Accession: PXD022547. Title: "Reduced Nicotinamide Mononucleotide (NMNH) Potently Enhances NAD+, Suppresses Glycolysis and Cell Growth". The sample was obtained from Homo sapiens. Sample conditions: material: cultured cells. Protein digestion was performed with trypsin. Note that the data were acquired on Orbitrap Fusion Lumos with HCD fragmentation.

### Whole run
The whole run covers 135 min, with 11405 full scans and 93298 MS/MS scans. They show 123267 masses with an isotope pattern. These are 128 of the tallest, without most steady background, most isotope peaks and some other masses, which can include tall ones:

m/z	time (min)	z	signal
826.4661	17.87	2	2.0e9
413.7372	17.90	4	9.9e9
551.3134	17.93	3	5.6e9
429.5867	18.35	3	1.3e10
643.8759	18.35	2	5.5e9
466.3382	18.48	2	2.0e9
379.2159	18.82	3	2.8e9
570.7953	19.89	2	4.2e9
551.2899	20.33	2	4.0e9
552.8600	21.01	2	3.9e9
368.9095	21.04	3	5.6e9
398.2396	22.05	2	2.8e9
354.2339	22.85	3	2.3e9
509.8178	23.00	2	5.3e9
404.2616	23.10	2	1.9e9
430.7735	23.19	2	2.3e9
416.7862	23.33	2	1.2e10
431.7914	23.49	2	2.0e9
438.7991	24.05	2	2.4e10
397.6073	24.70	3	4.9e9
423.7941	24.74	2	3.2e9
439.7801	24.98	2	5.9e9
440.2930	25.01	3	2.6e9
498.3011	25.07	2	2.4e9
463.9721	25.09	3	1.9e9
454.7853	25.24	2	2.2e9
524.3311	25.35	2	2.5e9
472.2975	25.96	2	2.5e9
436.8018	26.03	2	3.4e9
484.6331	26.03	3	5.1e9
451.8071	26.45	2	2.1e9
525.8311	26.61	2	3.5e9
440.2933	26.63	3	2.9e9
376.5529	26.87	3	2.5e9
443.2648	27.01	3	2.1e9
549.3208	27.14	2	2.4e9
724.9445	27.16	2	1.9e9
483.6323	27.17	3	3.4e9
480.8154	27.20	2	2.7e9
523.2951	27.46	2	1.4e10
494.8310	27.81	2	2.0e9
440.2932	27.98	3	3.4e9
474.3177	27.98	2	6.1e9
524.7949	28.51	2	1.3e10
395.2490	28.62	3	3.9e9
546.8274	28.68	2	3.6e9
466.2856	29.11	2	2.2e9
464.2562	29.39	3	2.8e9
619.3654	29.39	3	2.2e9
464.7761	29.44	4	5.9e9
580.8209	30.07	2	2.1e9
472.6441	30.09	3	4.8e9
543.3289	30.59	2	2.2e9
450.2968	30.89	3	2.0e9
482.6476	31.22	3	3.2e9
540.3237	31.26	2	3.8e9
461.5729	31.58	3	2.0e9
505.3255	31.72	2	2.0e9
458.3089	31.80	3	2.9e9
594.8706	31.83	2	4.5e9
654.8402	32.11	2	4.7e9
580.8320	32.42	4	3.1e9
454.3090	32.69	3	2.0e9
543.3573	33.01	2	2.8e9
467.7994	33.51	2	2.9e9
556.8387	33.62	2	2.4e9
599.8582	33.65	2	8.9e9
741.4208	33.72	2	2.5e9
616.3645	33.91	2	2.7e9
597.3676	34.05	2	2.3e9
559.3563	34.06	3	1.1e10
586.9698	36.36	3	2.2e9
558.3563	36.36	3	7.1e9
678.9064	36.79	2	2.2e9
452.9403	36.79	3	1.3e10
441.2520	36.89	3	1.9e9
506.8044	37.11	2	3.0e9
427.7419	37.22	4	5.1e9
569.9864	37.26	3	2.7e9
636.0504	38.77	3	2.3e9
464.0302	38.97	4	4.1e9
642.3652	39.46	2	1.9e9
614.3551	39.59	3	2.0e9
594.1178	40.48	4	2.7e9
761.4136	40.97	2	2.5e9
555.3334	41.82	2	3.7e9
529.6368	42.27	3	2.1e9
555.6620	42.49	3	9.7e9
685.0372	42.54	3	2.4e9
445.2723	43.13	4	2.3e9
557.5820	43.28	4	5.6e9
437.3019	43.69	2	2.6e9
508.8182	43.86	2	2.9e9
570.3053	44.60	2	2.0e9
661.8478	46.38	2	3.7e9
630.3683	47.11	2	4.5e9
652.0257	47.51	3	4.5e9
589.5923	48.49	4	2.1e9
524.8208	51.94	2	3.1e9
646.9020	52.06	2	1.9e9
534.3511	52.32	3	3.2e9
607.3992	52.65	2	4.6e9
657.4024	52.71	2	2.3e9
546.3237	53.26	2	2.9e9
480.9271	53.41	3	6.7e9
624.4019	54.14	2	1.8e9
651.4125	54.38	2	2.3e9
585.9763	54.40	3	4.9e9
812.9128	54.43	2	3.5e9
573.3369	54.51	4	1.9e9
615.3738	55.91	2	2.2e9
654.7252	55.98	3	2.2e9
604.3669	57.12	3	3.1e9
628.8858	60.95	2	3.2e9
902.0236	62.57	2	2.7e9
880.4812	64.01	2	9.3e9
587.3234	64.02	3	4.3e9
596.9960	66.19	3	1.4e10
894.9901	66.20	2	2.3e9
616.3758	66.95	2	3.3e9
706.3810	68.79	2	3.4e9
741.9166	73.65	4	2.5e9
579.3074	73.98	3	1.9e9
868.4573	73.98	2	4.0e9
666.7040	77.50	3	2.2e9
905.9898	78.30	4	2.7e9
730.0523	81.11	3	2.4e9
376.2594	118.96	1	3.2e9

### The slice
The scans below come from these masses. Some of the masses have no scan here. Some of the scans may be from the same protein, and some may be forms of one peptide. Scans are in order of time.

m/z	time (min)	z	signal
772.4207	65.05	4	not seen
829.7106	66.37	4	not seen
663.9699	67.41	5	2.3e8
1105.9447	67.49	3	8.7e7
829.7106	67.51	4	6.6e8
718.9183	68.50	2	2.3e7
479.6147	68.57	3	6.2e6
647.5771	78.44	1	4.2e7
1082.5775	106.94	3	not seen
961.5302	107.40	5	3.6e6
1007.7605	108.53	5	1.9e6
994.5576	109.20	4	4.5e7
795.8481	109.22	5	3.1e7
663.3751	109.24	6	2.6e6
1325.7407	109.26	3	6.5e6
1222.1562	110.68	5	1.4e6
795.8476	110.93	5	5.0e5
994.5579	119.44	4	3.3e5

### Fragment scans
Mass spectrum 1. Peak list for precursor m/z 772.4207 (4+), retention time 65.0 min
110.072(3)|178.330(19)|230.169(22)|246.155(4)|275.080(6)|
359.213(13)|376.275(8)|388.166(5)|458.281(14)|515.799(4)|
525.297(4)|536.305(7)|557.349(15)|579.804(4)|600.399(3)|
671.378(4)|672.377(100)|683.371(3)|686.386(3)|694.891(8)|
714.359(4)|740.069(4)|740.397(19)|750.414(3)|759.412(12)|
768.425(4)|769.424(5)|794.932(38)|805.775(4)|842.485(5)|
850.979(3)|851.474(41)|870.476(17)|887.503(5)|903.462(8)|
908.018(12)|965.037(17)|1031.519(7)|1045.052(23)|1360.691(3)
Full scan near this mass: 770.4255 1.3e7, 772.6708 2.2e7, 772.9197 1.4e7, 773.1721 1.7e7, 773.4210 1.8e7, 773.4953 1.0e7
Candidate sequences: {"EVVDPTK[+229.1629]C[+57.0215]NLLAEK[+229.1629]QYGFC[+57.0215]K[+229.1629]": 0.99}
Fragment assignments:
110.072(3) (?)|178.330(19) (?)|230.169(22) (cleaved tag)|246.155(4) (?)|275.080(6) (internal C[+57.0215]N)|
359.213(13) (?)|376.275(8) (y1)|388.166(5) (internal C[+57.0215]NL)|458.281(14) (?)|515.799(4) (?)|
525.297(4) (?)|536.305(7) (y2)|557.349(15) (?)|579.804(4) (b8^2+)|600.399(3) (?)|
671.378(4) (?)|672.377(100) (?)|683.371(3) (y3)|686.386(3) (?)|694.891(8) (y7^2+)|
714.359(4) (?)|740.069(4) (?)|740.397(19) (y4)|750.414(3) (y8-18^2+)|759.412(12) (y8^2+)|
768.425(4) (?)|769.424(5) (?)|794.932(38) (y9^2+)|805.775(4) (?)|842.485(5) (?)|
850.979(3) (?)|851.474(41) (y10^2+)|870.476(17) (?)|887.503(5) (?)|903.462(8) (y5)|
908.018(12) (y11^2+)|965.037(17) (y12^2+)|1031.519(7) (y6)|1045.052(23) (y13^2+)|1360.691(3) (?)

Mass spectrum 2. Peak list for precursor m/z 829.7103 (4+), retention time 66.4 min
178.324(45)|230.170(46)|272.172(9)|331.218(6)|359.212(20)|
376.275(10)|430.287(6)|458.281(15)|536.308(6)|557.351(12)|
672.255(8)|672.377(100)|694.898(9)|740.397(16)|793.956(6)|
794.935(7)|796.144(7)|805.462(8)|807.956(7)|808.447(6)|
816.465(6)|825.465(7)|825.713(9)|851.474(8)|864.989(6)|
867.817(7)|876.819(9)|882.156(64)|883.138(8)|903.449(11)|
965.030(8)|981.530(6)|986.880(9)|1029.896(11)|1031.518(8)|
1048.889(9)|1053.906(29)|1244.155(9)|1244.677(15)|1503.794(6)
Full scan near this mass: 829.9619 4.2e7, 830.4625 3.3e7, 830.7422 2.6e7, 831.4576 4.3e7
Relative to scan 1, the neutral mass is about 229.16 Da heavier. The peaks in common include scan 1's y1, y2, y4, y6, y7^2+, y9^2+, y10^2+ and y12^2+.
Candidate sequences: {"[+229.1629]-EVVDPTK[+229.1629]C[+57.0215]NLLAEK[+229.1629]QYGFC[+57.0215]K[+229.1629]": 0.99}
Fragment assignments:
178.324(45) (?)|230.170(46) (cleaved tag)|272.172(9) (?)|331.218(6) (a1)|359.212(20) (b1)|
376.275(10) (y1)|430.287(6) (a2)|458.281(15) (b2)|536.308(6) (y2)|557.351(12) (b3)|
672.255(8) (?)|672.377(100) (b4)|694.898(9) (y7^2+)|740.397(16) (y4)|793.956(6) (?)|
794.935(7) (y9^2+)|796.144(7) (?)|805.462(8) (?)|807.956(7) (b10^2+)|808.447(6) (?)|
816.465(6) (?)|825.465(7) (?)|825.713(9) (?)|851.474(8) (y10^2+)|864.989(6) (?)|
867.817(7) (?)|876.819(9) (?)|882.156(64) (y16^3+)|883.138(8) (?)|903.449(11) (?)|
965.030(8) (y12^2+)|981.530(6) (?)|986.880(9) (?)|1029.896(11) (?)|1031.518(8) (y6)|
1048.889(9) (?)|1053.906(29) (?)|1244.155(9) (?)|1244.677(15) (?)|1503.794(6) (?)

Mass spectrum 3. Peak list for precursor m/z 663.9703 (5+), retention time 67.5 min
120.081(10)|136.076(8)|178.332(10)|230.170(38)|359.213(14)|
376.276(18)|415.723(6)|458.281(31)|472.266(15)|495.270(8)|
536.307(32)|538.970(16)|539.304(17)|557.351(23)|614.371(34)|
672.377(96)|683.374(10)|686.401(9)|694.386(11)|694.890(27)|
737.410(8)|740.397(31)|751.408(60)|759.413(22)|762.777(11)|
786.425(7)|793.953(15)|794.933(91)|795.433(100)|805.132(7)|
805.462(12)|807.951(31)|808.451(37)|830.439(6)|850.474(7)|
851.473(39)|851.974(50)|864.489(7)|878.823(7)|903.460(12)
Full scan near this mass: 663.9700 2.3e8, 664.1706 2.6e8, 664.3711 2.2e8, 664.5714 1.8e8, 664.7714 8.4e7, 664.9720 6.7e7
The same neutral mass as scan 2, in a different charge state. Recurring here: that scan's b4, b10^2+, y1, y2, y4, y7^2+, y9^2+ and y10^2+.
Candidate sequences: {"[+229.1629]-EVVDPTK[+229.1629]C[+57.0215]NLLAEK[+229.1629]QYGFC[+57.0215]K[+229.1629]": 0.99}
Fragment assignments:
120.081(10) (immonium F)|136.076(8) (immonium Y)|178.332(10) (?)|230.170(38) (cleaved tag)|359.213(14) (b1)|
376.276(18) (y1)|415.723(6) (?)|458.281(31) (b2)|472.266(15) (?)|495.270(8) (?)|
536.307(32) (y2)|538.970(16) (?)|539.304(17) (?)|557.351(23) (b3)|614.371(34) (b7^2+)|
672.377(96) (b4)|683.374(10) (y3)|686.401(9) (internal AEK[+229.1629]Q)|694.386(11) (b8^2+)|694.890(27) (y7^2+)|
737.410(8) (?)|740.397(31) (y4)|751.408(60) (b9^2+)|759.413(22) (y8^2+)|762.777(11) (?)|
786.425(7) (y9-17^2+)|793.953(15) (?)|794.933(91) (y9^2+)|795.433(100) (y9^2+ 13C)|805.132(7) (b15^3+)|
805.462(12) (b15^3+ 13C)|807.951(31) (b10^2+)|808.451(37) (b10^2+ 13C)|830.439(6) (internal PTK[+229.1629]C[+57.0215]N)|850.474(7) (?)|
851.473(39) (y10^2+)|851.974(50) (y10^2+ 13C)|864.489(7) (b11^2+)|878.823(7) (?)|903.460(12) (y5)

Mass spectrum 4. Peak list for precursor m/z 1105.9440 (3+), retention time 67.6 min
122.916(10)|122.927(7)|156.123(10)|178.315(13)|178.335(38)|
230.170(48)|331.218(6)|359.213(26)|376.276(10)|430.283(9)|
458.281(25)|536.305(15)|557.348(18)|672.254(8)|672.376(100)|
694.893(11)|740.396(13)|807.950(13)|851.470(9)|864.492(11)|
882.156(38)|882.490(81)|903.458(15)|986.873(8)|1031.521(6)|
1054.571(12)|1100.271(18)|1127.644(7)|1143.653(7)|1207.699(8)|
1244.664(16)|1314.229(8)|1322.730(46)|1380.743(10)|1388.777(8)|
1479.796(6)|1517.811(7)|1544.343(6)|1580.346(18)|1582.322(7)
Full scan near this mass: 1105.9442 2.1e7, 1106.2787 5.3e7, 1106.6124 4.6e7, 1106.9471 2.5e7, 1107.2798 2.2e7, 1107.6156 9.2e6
Same neutral mass as scan 2, in a different charge state. Recurring here: scan 2's b4, b10^2+, y1, y2, y4, y6, y7^2+ and y10^2+.
Candidate sequences: {"[+229.1629]-EVVDPTK[+229.1629]C[+57.0215]NLLAEK[+229.1629]QYGFC[+57.0215]K[+229.1629]": 0.99}
Fragment assignments:
122.916(10) (?)|122.927(7) (?)|156.123(10) (?)|178.315(13) (?)|178.335(38) (?)|
230.170(48) (cleaved tag)|331.218(6) (a1)|359.213(26) (b1)|376.276(10) (y1)|430.283(9) (a2)|
458.281(25) (b2)|536.305(15) (y2)|557.348(18) (b3)|672.254(8) (?)|672.376(100) (b4)|
694.893(11) (y7^2+)|740.396(13) (y4)|807.950(13) (b10^2+)|851.470(9) (y10^2+)|864.492(11) (b11^2+)|
882.156(38) (?)|882.490(81) (?)|903.458(15) (y5)|986.873(8) (?)|1031.521(6) (y6)|
1054.571(12) (?)|1100.271(18) (p-17^3+)|1127.644(7) (?)|1143.653(7) (?)|1207.699(8) (?)|
1244.664(16) (?)|1314.229(8) (y16-17^2+)|1322.730(46) (y16^2+)|1380.743(10) (?)|1388.777(8) (y7)|
1479.796(6) (?)|1517.811(7) (y8)|1544.343(6) (?)|1580.346(18) (?)|1582.322(7) (?)

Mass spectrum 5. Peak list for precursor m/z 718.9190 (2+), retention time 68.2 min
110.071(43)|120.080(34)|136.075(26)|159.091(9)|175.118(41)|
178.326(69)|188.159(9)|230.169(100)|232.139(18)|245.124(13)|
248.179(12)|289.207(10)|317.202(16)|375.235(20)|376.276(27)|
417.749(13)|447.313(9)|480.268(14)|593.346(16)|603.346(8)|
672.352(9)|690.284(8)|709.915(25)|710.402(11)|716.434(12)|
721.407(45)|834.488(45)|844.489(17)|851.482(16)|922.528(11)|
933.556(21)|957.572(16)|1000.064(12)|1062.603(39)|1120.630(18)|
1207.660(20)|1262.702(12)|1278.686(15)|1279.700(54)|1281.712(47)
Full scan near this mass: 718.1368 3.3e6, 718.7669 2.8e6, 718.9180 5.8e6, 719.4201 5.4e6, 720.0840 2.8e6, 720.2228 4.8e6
Candidate sequences: {"[+229.1629]-SYLQLVEISR": 0.99}
Fragment assignments:
110.071(43) (?)|120.080(34) (?)|136.075(26) (immonium Y)|159.091(9) (?)|175.118(41) (y1)|
178.326(69) (?)|188.159(9) (?)|230.169(100) (cleaved tag)|232.139(18) (?)|245.124(13) (y2-17)|
248.179(12) (?)|289.207(10) (a1)|317.202(16) (b1)|375.235(20) (y3)|376.276(27) (?)|
417.749(13) (?)|447.313(9) (?)|480.268(14) (b2)|593.346(16) (b3)|603.346(8) (y5)|
672.352(9) (?)|690.284(8) (?)|709.915(25) (p-18^2+)|710.402(11) (p-17^2+)|716.434(12) (y6)|
721.407(45) (b4)|834.488(45) (b5)|844.489(17) (y7)|851.482(16) (?)|922.528(11) (?)|
933.556(21) (b6)|957.572(16) (y8)|1000.064(12) (?)|1062.603(39) (b7)|1120.630(18) (y9)|
1207.660(20) (?)|1262.702(12) (b9)|1278.686(15) (?)|1279.700(54) (?)|1281.712(47) (?)

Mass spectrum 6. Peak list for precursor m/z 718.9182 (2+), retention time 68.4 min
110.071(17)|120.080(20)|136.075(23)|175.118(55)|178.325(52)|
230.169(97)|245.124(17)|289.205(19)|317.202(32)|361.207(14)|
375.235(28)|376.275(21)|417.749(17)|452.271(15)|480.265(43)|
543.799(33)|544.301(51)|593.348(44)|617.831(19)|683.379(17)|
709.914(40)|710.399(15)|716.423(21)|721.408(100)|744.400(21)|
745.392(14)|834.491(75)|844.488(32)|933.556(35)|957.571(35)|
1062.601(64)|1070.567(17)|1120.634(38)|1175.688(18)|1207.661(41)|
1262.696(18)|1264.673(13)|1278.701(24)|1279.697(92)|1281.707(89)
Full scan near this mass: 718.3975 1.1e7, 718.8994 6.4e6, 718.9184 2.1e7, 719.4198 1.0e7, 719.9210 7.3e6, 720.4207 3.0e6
Same precursor as scan 5 and at about the same time. Recurring here: scan 5's b6, b7, y1, y3, y6, y7, y8 and y9.
Candidate sequences: {"[+229.1629]-SYLQLVEISR": 0.99}
Fragment assignments:
110.071(17) (?)|120.080(20) (?)|136.075(23) (immonium Y)|175.118(55) (y1)|178.325(52) (?)|
230.169(97) (cleaved tag)|245.124(17) (y2-17)|289.205(19) (a1)|317.202(32) (b1)|361.207(14) (?)|
375.235(28) (y3)|376.275(21) (?)|417.749(17) (?)|452.271(15) (a2)|480.265(43) (b2)|
543.799(33) (?)|544.301(51) (?)|593.348(44) (b3)|617.831(19) (?)|683.379(17) (?)|
709.914(40) (p-18^2+)|710.399(15) (p-17^2+)|716.423(21) (y6)|721.408(100) (b4)|744.400(21) (?)|
745.392(14) (?)|834.491(75) (b5)|844.488(32) (y7)|933.556(35) (b6)|957.571(35) (y8)|
1062.601(64) (b7)|1070.567(17) (?)|1120.634(38) (y9)|1175.688(18) (b8)|1207.661(41) (?)|
1262.696(18) (?)|1264.673(13) (?)|1278.701(24) (?)|1279.697(92) (?)|1281.707(89) (?)

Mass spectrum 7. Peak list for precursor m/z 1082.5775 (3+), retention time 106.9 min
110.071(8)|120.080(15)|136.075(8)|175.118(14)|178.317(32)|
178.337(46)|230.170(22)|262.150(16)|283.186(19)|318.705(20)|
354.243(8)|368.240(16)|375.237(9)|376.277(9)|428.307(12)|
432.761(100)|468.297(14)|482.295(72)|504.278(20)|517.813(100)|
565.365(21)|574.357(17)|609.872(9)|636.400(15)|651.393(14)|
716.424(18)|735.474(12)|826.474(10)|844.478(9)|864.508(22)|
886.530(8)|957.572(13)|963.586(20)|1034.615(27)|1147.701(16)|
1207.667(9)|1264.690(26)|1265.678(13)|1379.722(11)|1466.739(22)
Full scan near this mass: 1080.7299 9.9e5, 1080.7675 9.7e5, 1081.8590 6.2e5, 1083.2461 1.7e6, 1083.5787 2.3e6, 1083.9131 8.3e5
Relative to scan 5, the neutral mass is about 1808.89 Da heavier. Recurring here: scan 5's y1, y3, y6, y7 and y8.
Candidate sequences: {"[+229.1629]-VVHAVEVALATFNAESNGSYLQLVEISR": 0.99}
Fragment assignments:
110.071(8) (immonium H)|120.080(15) (immonium F)|136.075(8) (immonium Y)|175.118(14) (y1)|178.317(32) (?)|
178.337(46) (?)|230.170(22) (cleaved tag)|262.150(16) (y2)|283.186(19) (b3^2+)|318.705(20) (b4^2+)|
354.243(8) (?)|368.240(16) (b5^2+)|375.237(9) (y3)|376.277(9) (?)|428.307(12) (b2)|
432.761(100) (b6^2+)|468.297(14) (?)|482.295(72) (b7^2+)|504.278(20) (y4)|517.813(100) (b8^2+)|
565.365(21) (b3)|574.357(17) (b9^2+)|609.872(9) (b10^2+)|636.400(15) (b4)|651.393(14) (b11-18^2+)|
716.424(18) (y6)|735.474(12) (b5)|826.474(10) (b14^2+)|844.478(9) (y7)|864.508(22) (b6)|
886.530(8) (?)|957.572(13) (y8)|963.586(20) (b7)|1034.615(27) (b8)|1147.701(16) (b9)|
1207.667(9) (y10)|1264.690(26) (y11)|1265.678(13) (b22^2+)|1379.722(11) (?)|1466.739(22) (?)

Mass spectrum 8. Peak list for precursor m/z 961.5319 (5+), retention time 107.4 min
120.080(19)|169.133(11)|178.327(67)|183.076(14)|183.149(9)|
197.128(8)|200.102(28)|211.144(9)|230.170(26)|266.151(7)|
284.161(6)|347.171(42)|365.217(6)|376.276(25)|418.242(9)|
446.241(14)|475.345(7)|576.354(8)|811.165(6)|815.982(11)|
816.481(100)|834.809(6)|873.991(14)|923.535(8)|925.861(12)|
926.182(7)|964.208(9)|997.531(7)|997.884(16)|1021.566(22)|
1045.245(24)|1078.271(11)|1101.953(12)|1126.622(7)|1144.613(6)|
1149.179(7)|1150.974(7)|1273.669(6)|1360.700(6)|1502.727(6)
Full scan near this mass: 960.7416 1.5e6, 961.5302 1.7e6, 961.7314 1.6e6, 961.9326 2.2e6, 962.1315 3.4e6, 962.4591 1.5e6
Candidate sequences: {"AQFVPLPVSVSVEFAVAATDC[+57.0215]IAK[+229.1629]EVVDPTK[+229.1629]C[+57.0215]NLLAEK[+229.1629]": 0.90}
Fragment assignments:
120.080(19) (immonium F)|169.133(11) (internal VP-28)|178.327(67) (?)|183.076(14) (b2-17)|183.149(9) (internal PL-28)|
197.128(8) (internal VP)|200.102(28) (b2)|211.144(9) (internal PL)|230.170(26) (cleaved tag)|266.151(7) (internal PVS-18)|
284.161(6) (internal PVS)|347.171(42) (b3)|365.217(6) (?)|376.276(25) (y1)|418.242(9) (a4)|
446.241(14) (b4)|475.345(7) (?)|576.354(8) (y3)|811.165(6) (?)|815.982(11) (?)|
816.481(100) (y10^2+)|834.809(6) (y16^3+)|873.991(14) (y11^2+)|923.535(8) (y12^2+)|925.861(12) (y18^3+)|
926.182(7) (?)|964.208(9) (y19^3+)|997.531(7) (?)|997.884(16) (y20^3+)|1021.566(22) (y21^3+)|
1045.245(24) (y22^3+)|1078.271(11) (y23^3+)|1101.953(12) (y24^3+)|1126.622(7) (?)|1144.613(6) (?)|
1149.179(7) (?)|1150.974(7) (y25^3+)|1273.669(6) (?)|1360.700(6) (?)|1502.727(6) (?)

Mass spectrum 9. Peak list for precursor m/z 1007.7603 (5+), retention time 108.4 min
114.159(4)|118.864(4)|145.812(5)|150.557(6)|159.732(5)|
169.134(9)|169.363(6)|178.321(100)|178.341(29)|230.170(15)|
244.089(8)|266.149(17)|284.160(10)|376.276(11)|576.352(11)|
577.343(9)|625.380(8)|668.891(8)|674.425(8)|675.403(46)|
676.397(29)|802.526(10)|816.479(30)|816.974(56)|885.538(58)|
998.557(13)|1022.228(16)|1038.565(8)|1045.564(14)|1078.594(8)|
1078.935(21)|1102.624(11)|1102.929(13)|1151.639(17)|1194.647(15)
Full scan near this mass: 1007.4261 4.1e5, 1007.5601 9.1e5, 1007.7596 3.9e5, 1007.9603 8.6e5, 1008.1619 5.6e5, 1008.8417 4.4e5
Candidate sequences: {"[+229.1629]-AQFVPLPVSVSVEFAVAATDC[+57.0215]IAK[+229.1629]EVVDPTK[+229.1629]C[+57.0215]N[+0.9840]LLAEK[+229.1629] with an M+1 precursor": 0.60, "another sequence or form": 0.40}
Fragment assignments:
114.159(4) (?)|118.864(4) (?)|145.812(5) (?)|150.557(6) (?)|159.732(5) (?)|
169.134(9) (?)|169.363(6) (?)|178.321(100) (?)|178.341(29) (?)|230.170(15) (cleaved tag)|
244.089(8) (?)|266.149(17) (internal PVS-18)|284.160(10) (internal PVS)|376.276(11) (y1)|576.352(11) (y3)|
577.343(9) (?)|625.380(8) (?)|668.891(8) (?)|674.425(8) (?)|675.403(46) (b4)|
676.397(29) (?)|802.526(10) (y5)|816.479(30) (?)|816.974(56) (y10^2+)|885.538(58) (b6)|
998.557(13) (?)|1022.228(16) (?)|1038.565(8) (?)|1045.564(14) (y22^3+)|1078.594(8) (y23^3+)|
1078.935(21) (y23^3+ 13C)|1102.624(11) (?)|1102.929(13) (?)|1151.639(17) (?)|1194.647(15) (?)

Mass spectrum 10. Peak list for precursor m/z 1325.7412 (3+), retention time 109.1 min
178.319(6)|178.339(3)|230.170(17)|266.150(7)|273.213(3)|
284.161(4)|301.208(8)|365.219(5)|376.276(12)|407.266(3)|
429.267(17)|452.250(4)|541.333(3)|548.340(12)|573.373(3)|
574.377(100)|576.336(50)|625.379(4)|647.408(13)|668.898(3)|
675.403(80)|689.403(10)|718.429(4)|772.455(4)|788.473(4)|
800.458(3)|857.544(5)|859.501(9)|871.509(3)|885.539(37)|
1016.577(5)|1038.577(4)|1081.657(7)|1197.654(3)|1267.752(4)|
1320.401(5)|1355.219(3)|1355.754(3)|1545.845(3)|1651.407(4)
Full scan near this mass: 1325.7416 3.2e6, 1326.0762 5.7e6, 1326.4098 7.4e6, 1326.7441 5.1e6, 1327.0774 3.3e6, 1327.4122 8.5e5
Candidate sequences: {"[+229.1629]-AQFVPLPVSVSVEFAVAATDC[+57.0215]IAK[+229.1629]EVVDPTK[+229.1629]": 0.99}
Fragment assignments:
178.319(6) (?)|178.339(3) (?)|230.170(17) (cleaved tag)|266.150(7) (internal PVS-18)|273.213(3) (a1)|
284.161(4) (internal PVS)|301.208(8) (b1)|365.219(5) (?)|376.276(12) (y1)|407.266(3) (internal VPLP)|
429.267(17) (b2)|452.250(4) (?)|541.333(3) (?)|548.340(12) (a3)|573.373(3) (?)|
574.377(100) (y3)|576.336(50) (b3)|625.379(4) (?)|647.408(13) (a4)|668.898(3) (?)|
675.403(80) (b4)|689.403(10) (y4)|718.429(4) (?)|772.455(4) (b5)|788.473(4) (y5)|
800.458(3) (?)|857.544(5) (a6)|859.501(9) (y11^2+)|871.509(3) (?)|885.539(37) (b6)|
1016.577(5) (y7)|1038.577(4) (y15^2+)|1081.657(7) (b8)|1197.654(3) (?)|1267.752(4) (b10)|
1320.401(5) (?)|1355.219(3) (?)|1355.754(3) (?)|1545.845(3) (y25^2+)|1651.407(4) (?)

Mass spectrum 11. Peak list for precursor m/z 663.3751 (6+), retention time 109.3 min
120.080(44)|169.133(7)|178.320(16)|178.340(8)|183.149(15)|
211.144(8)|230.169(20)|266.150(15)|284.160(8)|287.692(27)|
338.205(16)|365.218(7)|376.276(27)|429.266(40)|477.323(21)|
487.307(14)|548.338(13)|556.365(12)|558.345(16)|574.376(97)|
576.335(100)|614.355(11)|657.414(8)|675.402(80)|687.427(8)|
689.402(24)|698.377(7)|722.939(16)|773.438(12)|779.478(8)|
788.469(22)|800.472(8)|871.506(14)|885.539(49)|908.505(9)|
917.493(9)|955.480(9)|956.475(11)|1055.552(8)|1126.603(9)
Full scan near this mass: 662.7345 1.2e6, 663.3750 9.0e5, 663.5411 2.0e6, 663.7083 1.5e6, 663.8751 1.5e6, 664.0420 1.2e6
The same neutral mass as scan 10, at another charge and at about the same time. The peaks in common include that scan's b2, b3, b4, b6, y1, y3, y4 and y5.
Candidate sequences: {"[+229.1629]-AQFVPLPVSVSVEFAVAATDC[+57.0215]IAK[+229.1629]EVVDPTK[+229.1629]": 0.90}
Fragment assignments:
120.080(44) (immonium F)|169.133(7) (?)|178.320(16) (?)|178.340(8) (?)|183.149(15) (internal PL-28)|
211.144(8) (internal PL)|230.169(20) (cleaved tag)|266.150(15) (internal PVS-18)|284.160(8) (internal PVS)|287.692(27) (y3^2+)|
338.205(16) (?)|365.218(7) (?)|376.276(27) (y1)|429.266(40) (b2)|477.323(21) (y2)|
487.307(14) (internal K[+229.1629]E)|548.338(13) (a3)|556.365(12) (y3-18)|558.345(16) (internal AK[+229.1629]E)|574.376(97) (y3)|
576.335(100) (b3)|614.355(11) (?)|657.414(8) (internal AK[+229.1629]EV)|675.402(80) (b4)|687.427(8) (y8^2+)|
689.402(24) (y4)|698.377(7) (?)|722.939(16) (y9^2+)|773.438(12) (?)|779.478(8) (y10^2+)|
788.469(22) (y5)|800.472(8) (?)|871.506(14) (?)|885.539(49) (b6)|908.505(9) (y12-17^2+)|
917.493(9) (?)|955.480(9) (?)|956.475(11) (?)|1055.552(8) (?)|1126.603(9) (?)

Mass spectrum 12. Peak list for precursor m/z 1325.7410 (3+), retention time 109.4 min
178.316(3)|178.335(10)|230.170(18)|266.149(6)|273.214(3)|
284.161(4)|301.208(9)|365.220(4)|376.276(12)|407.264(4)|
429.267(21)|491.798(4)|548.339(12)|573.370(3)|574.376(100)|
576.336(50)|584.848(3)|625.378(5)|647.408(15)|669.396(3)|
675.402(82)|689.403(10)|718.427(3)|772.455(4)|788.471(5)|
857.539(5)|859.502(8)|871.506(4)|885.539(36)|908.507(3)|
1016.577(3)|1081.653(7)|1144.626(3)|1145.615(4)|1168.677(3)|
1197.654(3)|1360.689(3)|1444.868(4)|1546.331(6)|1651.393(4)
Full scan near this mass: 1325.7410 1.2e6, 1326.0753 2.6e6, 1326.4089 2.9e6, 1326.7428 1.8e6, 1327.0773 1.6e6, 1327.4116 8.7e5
Same precursor as scan 10 and at about the same time. Recurring here: that scan's b6, b8, y1, y3, y4, y5, y7 and y11^2+.
Candidate sequences: {"[+229.1629]-AQFVPLPVSVSVEFAVAATDC[+57.0215]IAK[+229.1629]EVVDPTK[+229.1629]": 0.99}
Fragment assignments:
178.316(3) (?)|178.335(10) (?)|230.170(18) (cleaved tag)|266.149(6) (internal PVS-18)|273.214(3) (a1)|
284.161(4) (internal PVS)|301.208(9) (b1)|365.220(4) (?)|376.276(12) (y1)|407.264(4) (internal VPLP)|
429.267(21) (b2)|491.798(4) (?)|548.339(12) (a3)|573.370(3) (?)|574.376(100) (y3)|
576.336(50) (b3)|584.848(3) (?)|625.378(5) (?)|647.408(15) (a4)|669.396(3) (?)|
675.402(82) (b4)|689.403(10) (y4)|718.427(3) (?)|772.455(4) (b5)|788.471(5) (y5)|
857.539(5) (a6)|859.502(8) (y11^2+)|871.506(4) (?)|885.539(36) (b6)|908.507(3) (y12-17^2+)|
1016.577(3) (y7)|1081.653(7) (b8)|1144.626(3) (?)|1145.615(4) (?)|1168.677(3) (b9)|
1197.654(3) (?)|1360.689(3) (?)|1444.868(4) (y9)|1546.331(6) (?)|1651.393(4) (?)

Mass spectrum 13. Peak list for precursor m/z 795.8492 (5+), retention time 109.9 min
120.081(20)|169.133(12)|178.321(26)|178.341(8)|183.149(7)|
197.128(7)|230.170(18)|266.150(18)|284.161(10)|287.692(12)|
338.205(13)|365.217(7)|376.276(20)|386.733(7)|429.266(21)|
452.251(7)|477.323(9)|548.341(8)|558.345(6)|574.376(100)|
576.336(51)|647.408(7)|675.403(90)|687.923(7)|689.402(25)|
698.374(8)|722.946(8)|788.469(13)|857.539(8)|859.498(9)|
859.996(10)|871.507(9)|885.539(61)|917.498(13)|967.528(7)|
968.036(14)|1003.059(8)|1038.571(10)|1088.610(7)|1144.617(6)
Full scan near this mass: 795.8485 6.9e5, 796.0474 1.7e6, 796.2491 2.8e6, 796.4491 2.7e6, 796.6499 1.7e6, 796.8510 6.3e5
Same neutral mass as scan 11, in a different charge state. The peaks in common include that scan's b6, y1, y2, y3, y3^2+, y4, y5 and y9^2+.
Candidate sequences: {"[+229.1629]-AQFVPLPVSVSVEFAVAATDC[+57.0215]IAK[+229.1629]EVVDPTK[+229.1629]": 0.90}
Fragment assignments:
120.081(20) (immonium F)|169.133(12) (internal VP-28)|178.321(26) (?)|178.341(8) (?)|183.149(7) (?)|
197.128(7) (internal VP)|230.170(18) (cleaved tag)|266.150(18) (internal PVS-18)|284.161(10) (internal PVS)|287.692(12) (y3^2+)|
338.205(13) (?)|365.217(7) (?)|376.276(20) (y1)|386.733(7) (?)|429.266(21) (b2)|
452.251(7) (?)|477.323(9) (y2)|548.341(8) (a3)|558.345(6) (internal AK[+229.1629]E)|574.376(100) (y3)|
576.336(51) (b3)|647.408(7) (a4)|675.403(90) (b4)|687.923(7) (?)|689.402(25) (y4)|
698.374(8) (?)|722.946(8) (y9^2+)|788.469(13) (y5)|857.539(8) (a6)|859.498(9) (y11^2+)|
859.996(10) (y11^2+ 13C)|871.507(9) (?)|885.539(61) (b6)|917.498(13) (?)|967.528(7) (y13^2+)|
968.036(14) (y13^2+ 13C)|1003.059(8) (y14^2+)|1038.571(10) (y15^2+)|1088.610(7) (?)|1144.617(6) (?)

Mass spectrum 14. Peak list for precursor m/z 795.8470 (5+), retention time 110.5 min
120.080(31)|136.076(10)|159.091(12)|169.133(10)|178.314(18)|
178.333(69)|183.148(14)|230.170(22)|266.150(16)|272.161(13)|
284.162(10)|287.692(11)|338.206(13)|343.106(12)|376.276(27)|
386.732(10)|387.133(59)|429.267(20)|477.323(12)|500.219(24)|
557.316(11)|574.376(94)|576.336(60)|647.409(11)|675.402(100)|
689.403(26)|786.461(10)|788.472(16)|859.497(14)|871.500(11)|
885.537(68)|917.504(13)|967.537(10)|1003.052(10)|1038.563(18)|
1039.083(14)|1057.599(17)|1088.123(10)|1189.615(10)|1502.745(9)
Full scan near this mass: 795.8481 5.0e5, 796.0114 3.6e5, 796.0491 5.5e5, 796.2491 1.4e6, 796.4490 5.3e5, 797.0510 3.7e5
The same neutral mass as scan 12, at another charge. Recurring here: scan 12's b3, b4, b6, y1, y3, y4, y5 and y11^2+.
Candidate sequences: {"[+229.1629]-AQFVPLPVSVSVEFAVAATDC[+57.0215]IAK[+229.1629]EVVDPTK[+229.1629]": 0.90}
Fragment assignments:
120.080(31) (immonium F)|136.076(10) (?)|159.091(12) (?)|169.133(10) (?)|178.314(18) (?)|
178.333(69) (?)|183.148(14) (?)|230.170(22) (cleaved tag)|266.150(16) (internal PVS-18)|272.161(13) (?)|
284.162(10) (internal PVS)|287.692(11) (y3^2+)|338.206(13) (?)|343.106(12) (?)|376.276(27) (y1)|
386.732(10) (?)|387.133(59) (?)|429.267(20) (b2)|477.323(12) (y2)|500.219(24) (?)|
557.316(11) (?)|574.376(94) (y3)|576.336(60) (b3)|647.409(11) (a4)|675.402(100) (b4)|
689.403(26) (y4)|786.461(10) (?)|788.472(16) (y5)|859.497(14) (y11^2+)|871.500(11) (?)|
885.537(68) (b6)|917.504(13) (?)|967.537(10) (y13^2+)|1003.052(10) (y14^2+)|1038.563(18) (y15^2+)|
1039.083(14) (?)|1057.599(17) (?)|1088.123(10) (?)|1189.615(10) (?)|1502.745(9) (?)

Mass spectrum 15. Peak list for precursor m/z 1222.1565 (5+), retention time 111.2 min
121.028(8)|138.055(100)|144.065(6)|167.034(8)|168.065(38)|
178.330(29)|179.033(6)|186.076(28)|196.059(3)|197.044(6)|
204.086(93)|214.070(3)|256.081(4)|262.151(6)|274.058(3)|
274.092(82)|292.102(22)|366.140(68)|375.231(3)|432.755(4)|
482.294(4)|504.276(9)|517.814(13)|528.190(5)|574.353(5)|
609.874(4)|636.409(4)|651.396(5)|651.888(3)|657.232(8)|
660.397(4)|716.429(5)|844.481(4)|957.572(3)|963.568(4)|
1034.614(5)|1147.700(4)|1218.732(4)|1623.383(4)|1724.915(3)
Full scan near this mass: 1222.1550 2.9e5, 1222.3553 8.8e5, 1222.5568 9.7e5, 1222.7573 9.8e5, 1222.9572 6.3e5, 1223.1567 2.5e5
Candidate sequences: {"[+229.1629]-VVHAVEVALATFNAESN[+2861.0001]GSYLQLVEISR": 0.90}
Fragment assignments:
121.028(8) (?)|138.055(100) (oxonium HexNAc fragment)|144.065(6) (oxonium HexNAc fragment)|167.034(8) (?)|168.065(38) (oxonium HexNAc-2H2O)|
178.330(29) (?)|179.033(6) (?)|186.076(28) (oxonium HexNAc-H2O)|196.059(3) (?)|197.044(6) (?)|
204.086(93) (oxonium HexNAc)|214.070(3) (?)|256.081(4) (?)|262.151(6) (y2)|274.058(3) (?)|
274.092(82) (oxonium NeuAc-H2O)|292.102(22) (oxonium NeuAc)|366.140(68) (oxonium HexHexNAc)|375.231(3) (y3)|432.755(4) (b6^2+)|
482.294(4) (b7^2+)|504.276(9) (y4)|517.814(13) (b8^2+)|528.190(5) (oxonium Hex2HexNAc)|574.353(5) (b9^2+)|
609.874(4) (b10^2+)|636.409(4) (b4)|651.396(5) (b11-18^2+)|651.888(3) (?)|657.232(8) (oxonium HexHexNAcNeuAc)|
660.397(4) (b11^2+)|716.429(5) (y6)|844.481(4) (y7)|957.572(3) (y8)|963.568(4) (b7)|
1034.614(5) (b8)|1147.700(4) (b9)|1218.732(4) (b10)|1623.383(4) (Y0^2+)|1724.915(3) (Y1^2+)

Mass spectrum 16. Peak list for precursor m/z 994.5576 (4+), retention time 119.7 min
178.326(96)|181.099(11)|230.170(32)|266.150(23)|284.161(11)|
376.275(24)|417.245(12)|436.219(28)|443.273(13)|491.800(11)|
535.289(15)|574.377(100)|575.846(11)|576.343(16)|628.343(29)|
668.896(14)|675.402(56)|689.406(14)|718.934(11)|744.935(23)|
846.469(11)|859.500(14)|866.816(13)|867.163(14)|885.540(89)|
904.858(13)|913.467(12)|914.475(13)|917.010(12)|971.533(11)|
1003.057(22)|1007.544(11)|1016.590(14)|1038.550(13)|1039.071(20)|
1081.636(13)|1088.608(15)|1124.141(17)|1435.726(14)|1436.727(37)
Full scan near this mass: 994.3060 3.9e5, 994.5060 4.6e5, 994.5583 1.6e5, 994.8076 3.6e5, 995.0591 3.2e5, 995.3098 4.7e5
The same neutral mass as scan 12, in a different charge state, but 10 min later. Shared peaks include scan 12's b4, b6, y1, y3, y4, y7 and y11^2+.
Candidate sequences: {"[+229.1629]-AQFVPLPVSVSVEFAVAATDC[+57.0215]IAK[+229.1629]EVVDPTK[+229.1629]": 0.90}
Fragment assignments:
178.326(96) (?)|181.099(11) (?)|230.170(32) (cleaved tag)|266.150(23) (internal PVS-18)|284.161(11) (internal PVS)|
376.275(24) (y1)|417.245(12) (?)|436.219(28) (?)|443.273(13) (?)|491.800(11) (?)|
535.289(15) (?)|574.377(100) (y3)|575.846(11) (?)|576.343(16) (?)|628.343(29) (?)|
668.896(14) (?)|675.402(56) (b4)|689.406(14) (y4)|718.934(11) (?)|744.935(23) (?)|
846.469(11) (?)|859.500(14) (y11^2+)|866.816(13) (?)|867.163(14) (?)|885.540(89) (b6)|
904.858(13) (?)|913.467(12) (?)|914.475(13) (?)|917.010(12) (y12^2+)|971.533(11) (?)|
1003.057(22) (y14^2+)|1007.544(11) (?)|1016.590(14) (y7)|1038.550(13) (?)|1039.071(20) (?)|
1081.636(13) (?)|1088.608(15) (?)|1124.141(17) (?)|1435.726(14) (?)|1436.727(37) (?)

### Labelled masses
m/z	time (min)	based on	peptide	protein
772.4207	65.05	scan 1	EVVDPTK[+229.1629]C[+57.0215]NLLAEK[+229.1629]QYGFC[+57.0215]K[+229.1629]	AHSG of Bos taurus, a contaminant
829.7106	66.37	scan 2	[+229.1629]-EVVDPTK[+229.1629]C[+57.0215]NLLAEK[+229.1629]QYGFC[+57.0215]K[+229.1629]	AHSG of Bos taurus, a contaminant
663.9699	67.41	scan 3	[+229.1629]-EVVDPTK[+229.1629]C[+57.0215]NLLAEK[+229.1629]QYGFC[+57.0215]K[+229.1629]	AHSG of Bos taurus, a contaminant
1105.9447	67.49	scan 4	[+229.1629]-EVVDPTK[+229.1629]C[+57.0215]NLLAEK[+229.1629]QYGFC[+57.0215]K[+229.1629]	AHSG of Bos taurus, a contaminant
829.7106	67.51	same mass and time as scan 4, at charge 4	[+229.1629]-EVVDPTK[+229.1629]C[+57.0215]NLLAEK[+229.1629]QYGFC[+57.0215]K[+229.1629]	AHSG of Bos taurus, a contaminant
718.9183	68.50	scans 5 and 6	[+229.1629]-SYLQLVEISR	AHSG of Bos taurus, a contaminant
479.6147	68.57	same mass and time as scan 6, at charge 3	[+229.1629]-SYLQLVEISR	AHSG of Bos taurus, a contaminant
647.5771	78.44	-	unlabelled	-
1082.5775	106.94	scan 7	[+229.1629]-VVHAVEVALATFNAESNGSYLQLVEISR	AHSG of Bos taurus, a contaminant
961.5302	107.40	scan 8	AQFVPLPVSVSVEFAVAATDC[+57.0215]IAK[+229.1629]EVVDPTK[+229.1629]C[+57.0215]NLLAEK[+229.1629]	AHSG of Bos taurus, a contaminant
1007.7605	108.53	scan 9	[+229.1629]-AQFVPLPVSVSVEFAVAATDC[+57.0215]IAK[+229.1629]EVVDPTK[+229.1629]C[+57.0215]N[+0.9840]LLAEK[+229.1629] with an M+1 precursor (uncertain)	AHSG of Bos taurus, a contaminant, if the peptide is right
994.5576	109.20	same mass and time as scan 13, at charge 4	[+229.1629]-AQFVPLPVSVSVEFAVAATDC[+57.0215]IAK[+229.1629]EVVDPTK[+229.1629]	AHSG of Bos taurus, a contaminant
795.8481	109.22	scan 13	[+229.1629]-AQFVPLPVSVSVEFAVAATDC[+57.0215]IAK[+229.1629]EVVDPTK[+229.1629]	AHSG of Bos taurus, a contaminant
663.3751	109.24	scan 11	[+229.1629]-AQFVPLPVSVSVEFAVAATDC[+57.0215]IAK[+229.1629]EVVDPTK[+229.1629]	AHSG of Bos taurus, a contaminant
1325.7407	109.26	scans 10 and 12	[+229.1629]-AQFVPLPVSVSVEFAVAATDC[+57.0215]IAK[+229.1629]EVVDPTK[+229.1629]	AHSG of Bos taurus, a contaminant
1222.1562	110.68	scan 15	[+229.1629]-VVHAVEVALATFNAESN[+2861.0001]GSYLQLVEISR	AHSG of Bos taurus, a contaminant
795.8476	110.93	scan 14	[+229.1629]-AQFVPLPVSVSVEFAVAATDC[+57.0215]IAK[+229.1629]EVVDPTK[+229.1629]	AHSG of Bos taurus, a contaminant
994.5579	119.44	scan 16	[+229.1629]-AQFVPLPVSVSVEFAVAATDC[+57.0215]IAK[+229.1629]EVVDPTK[+229.1629]	AHSG of Bos taurus, a contaminant

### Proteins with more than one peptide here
- Scans 1, 2, 3, 4, 5, 6, 7, 8, 10, 11, 12, 13, 14, 15 and 16: 5 peptides of Alpha-2-HS-glycoprotein (AHSG, P12763, Bos taurus), a common contaminant. These scans cover residues 160-231 of its 359 residues. Scan 9 may belong here too.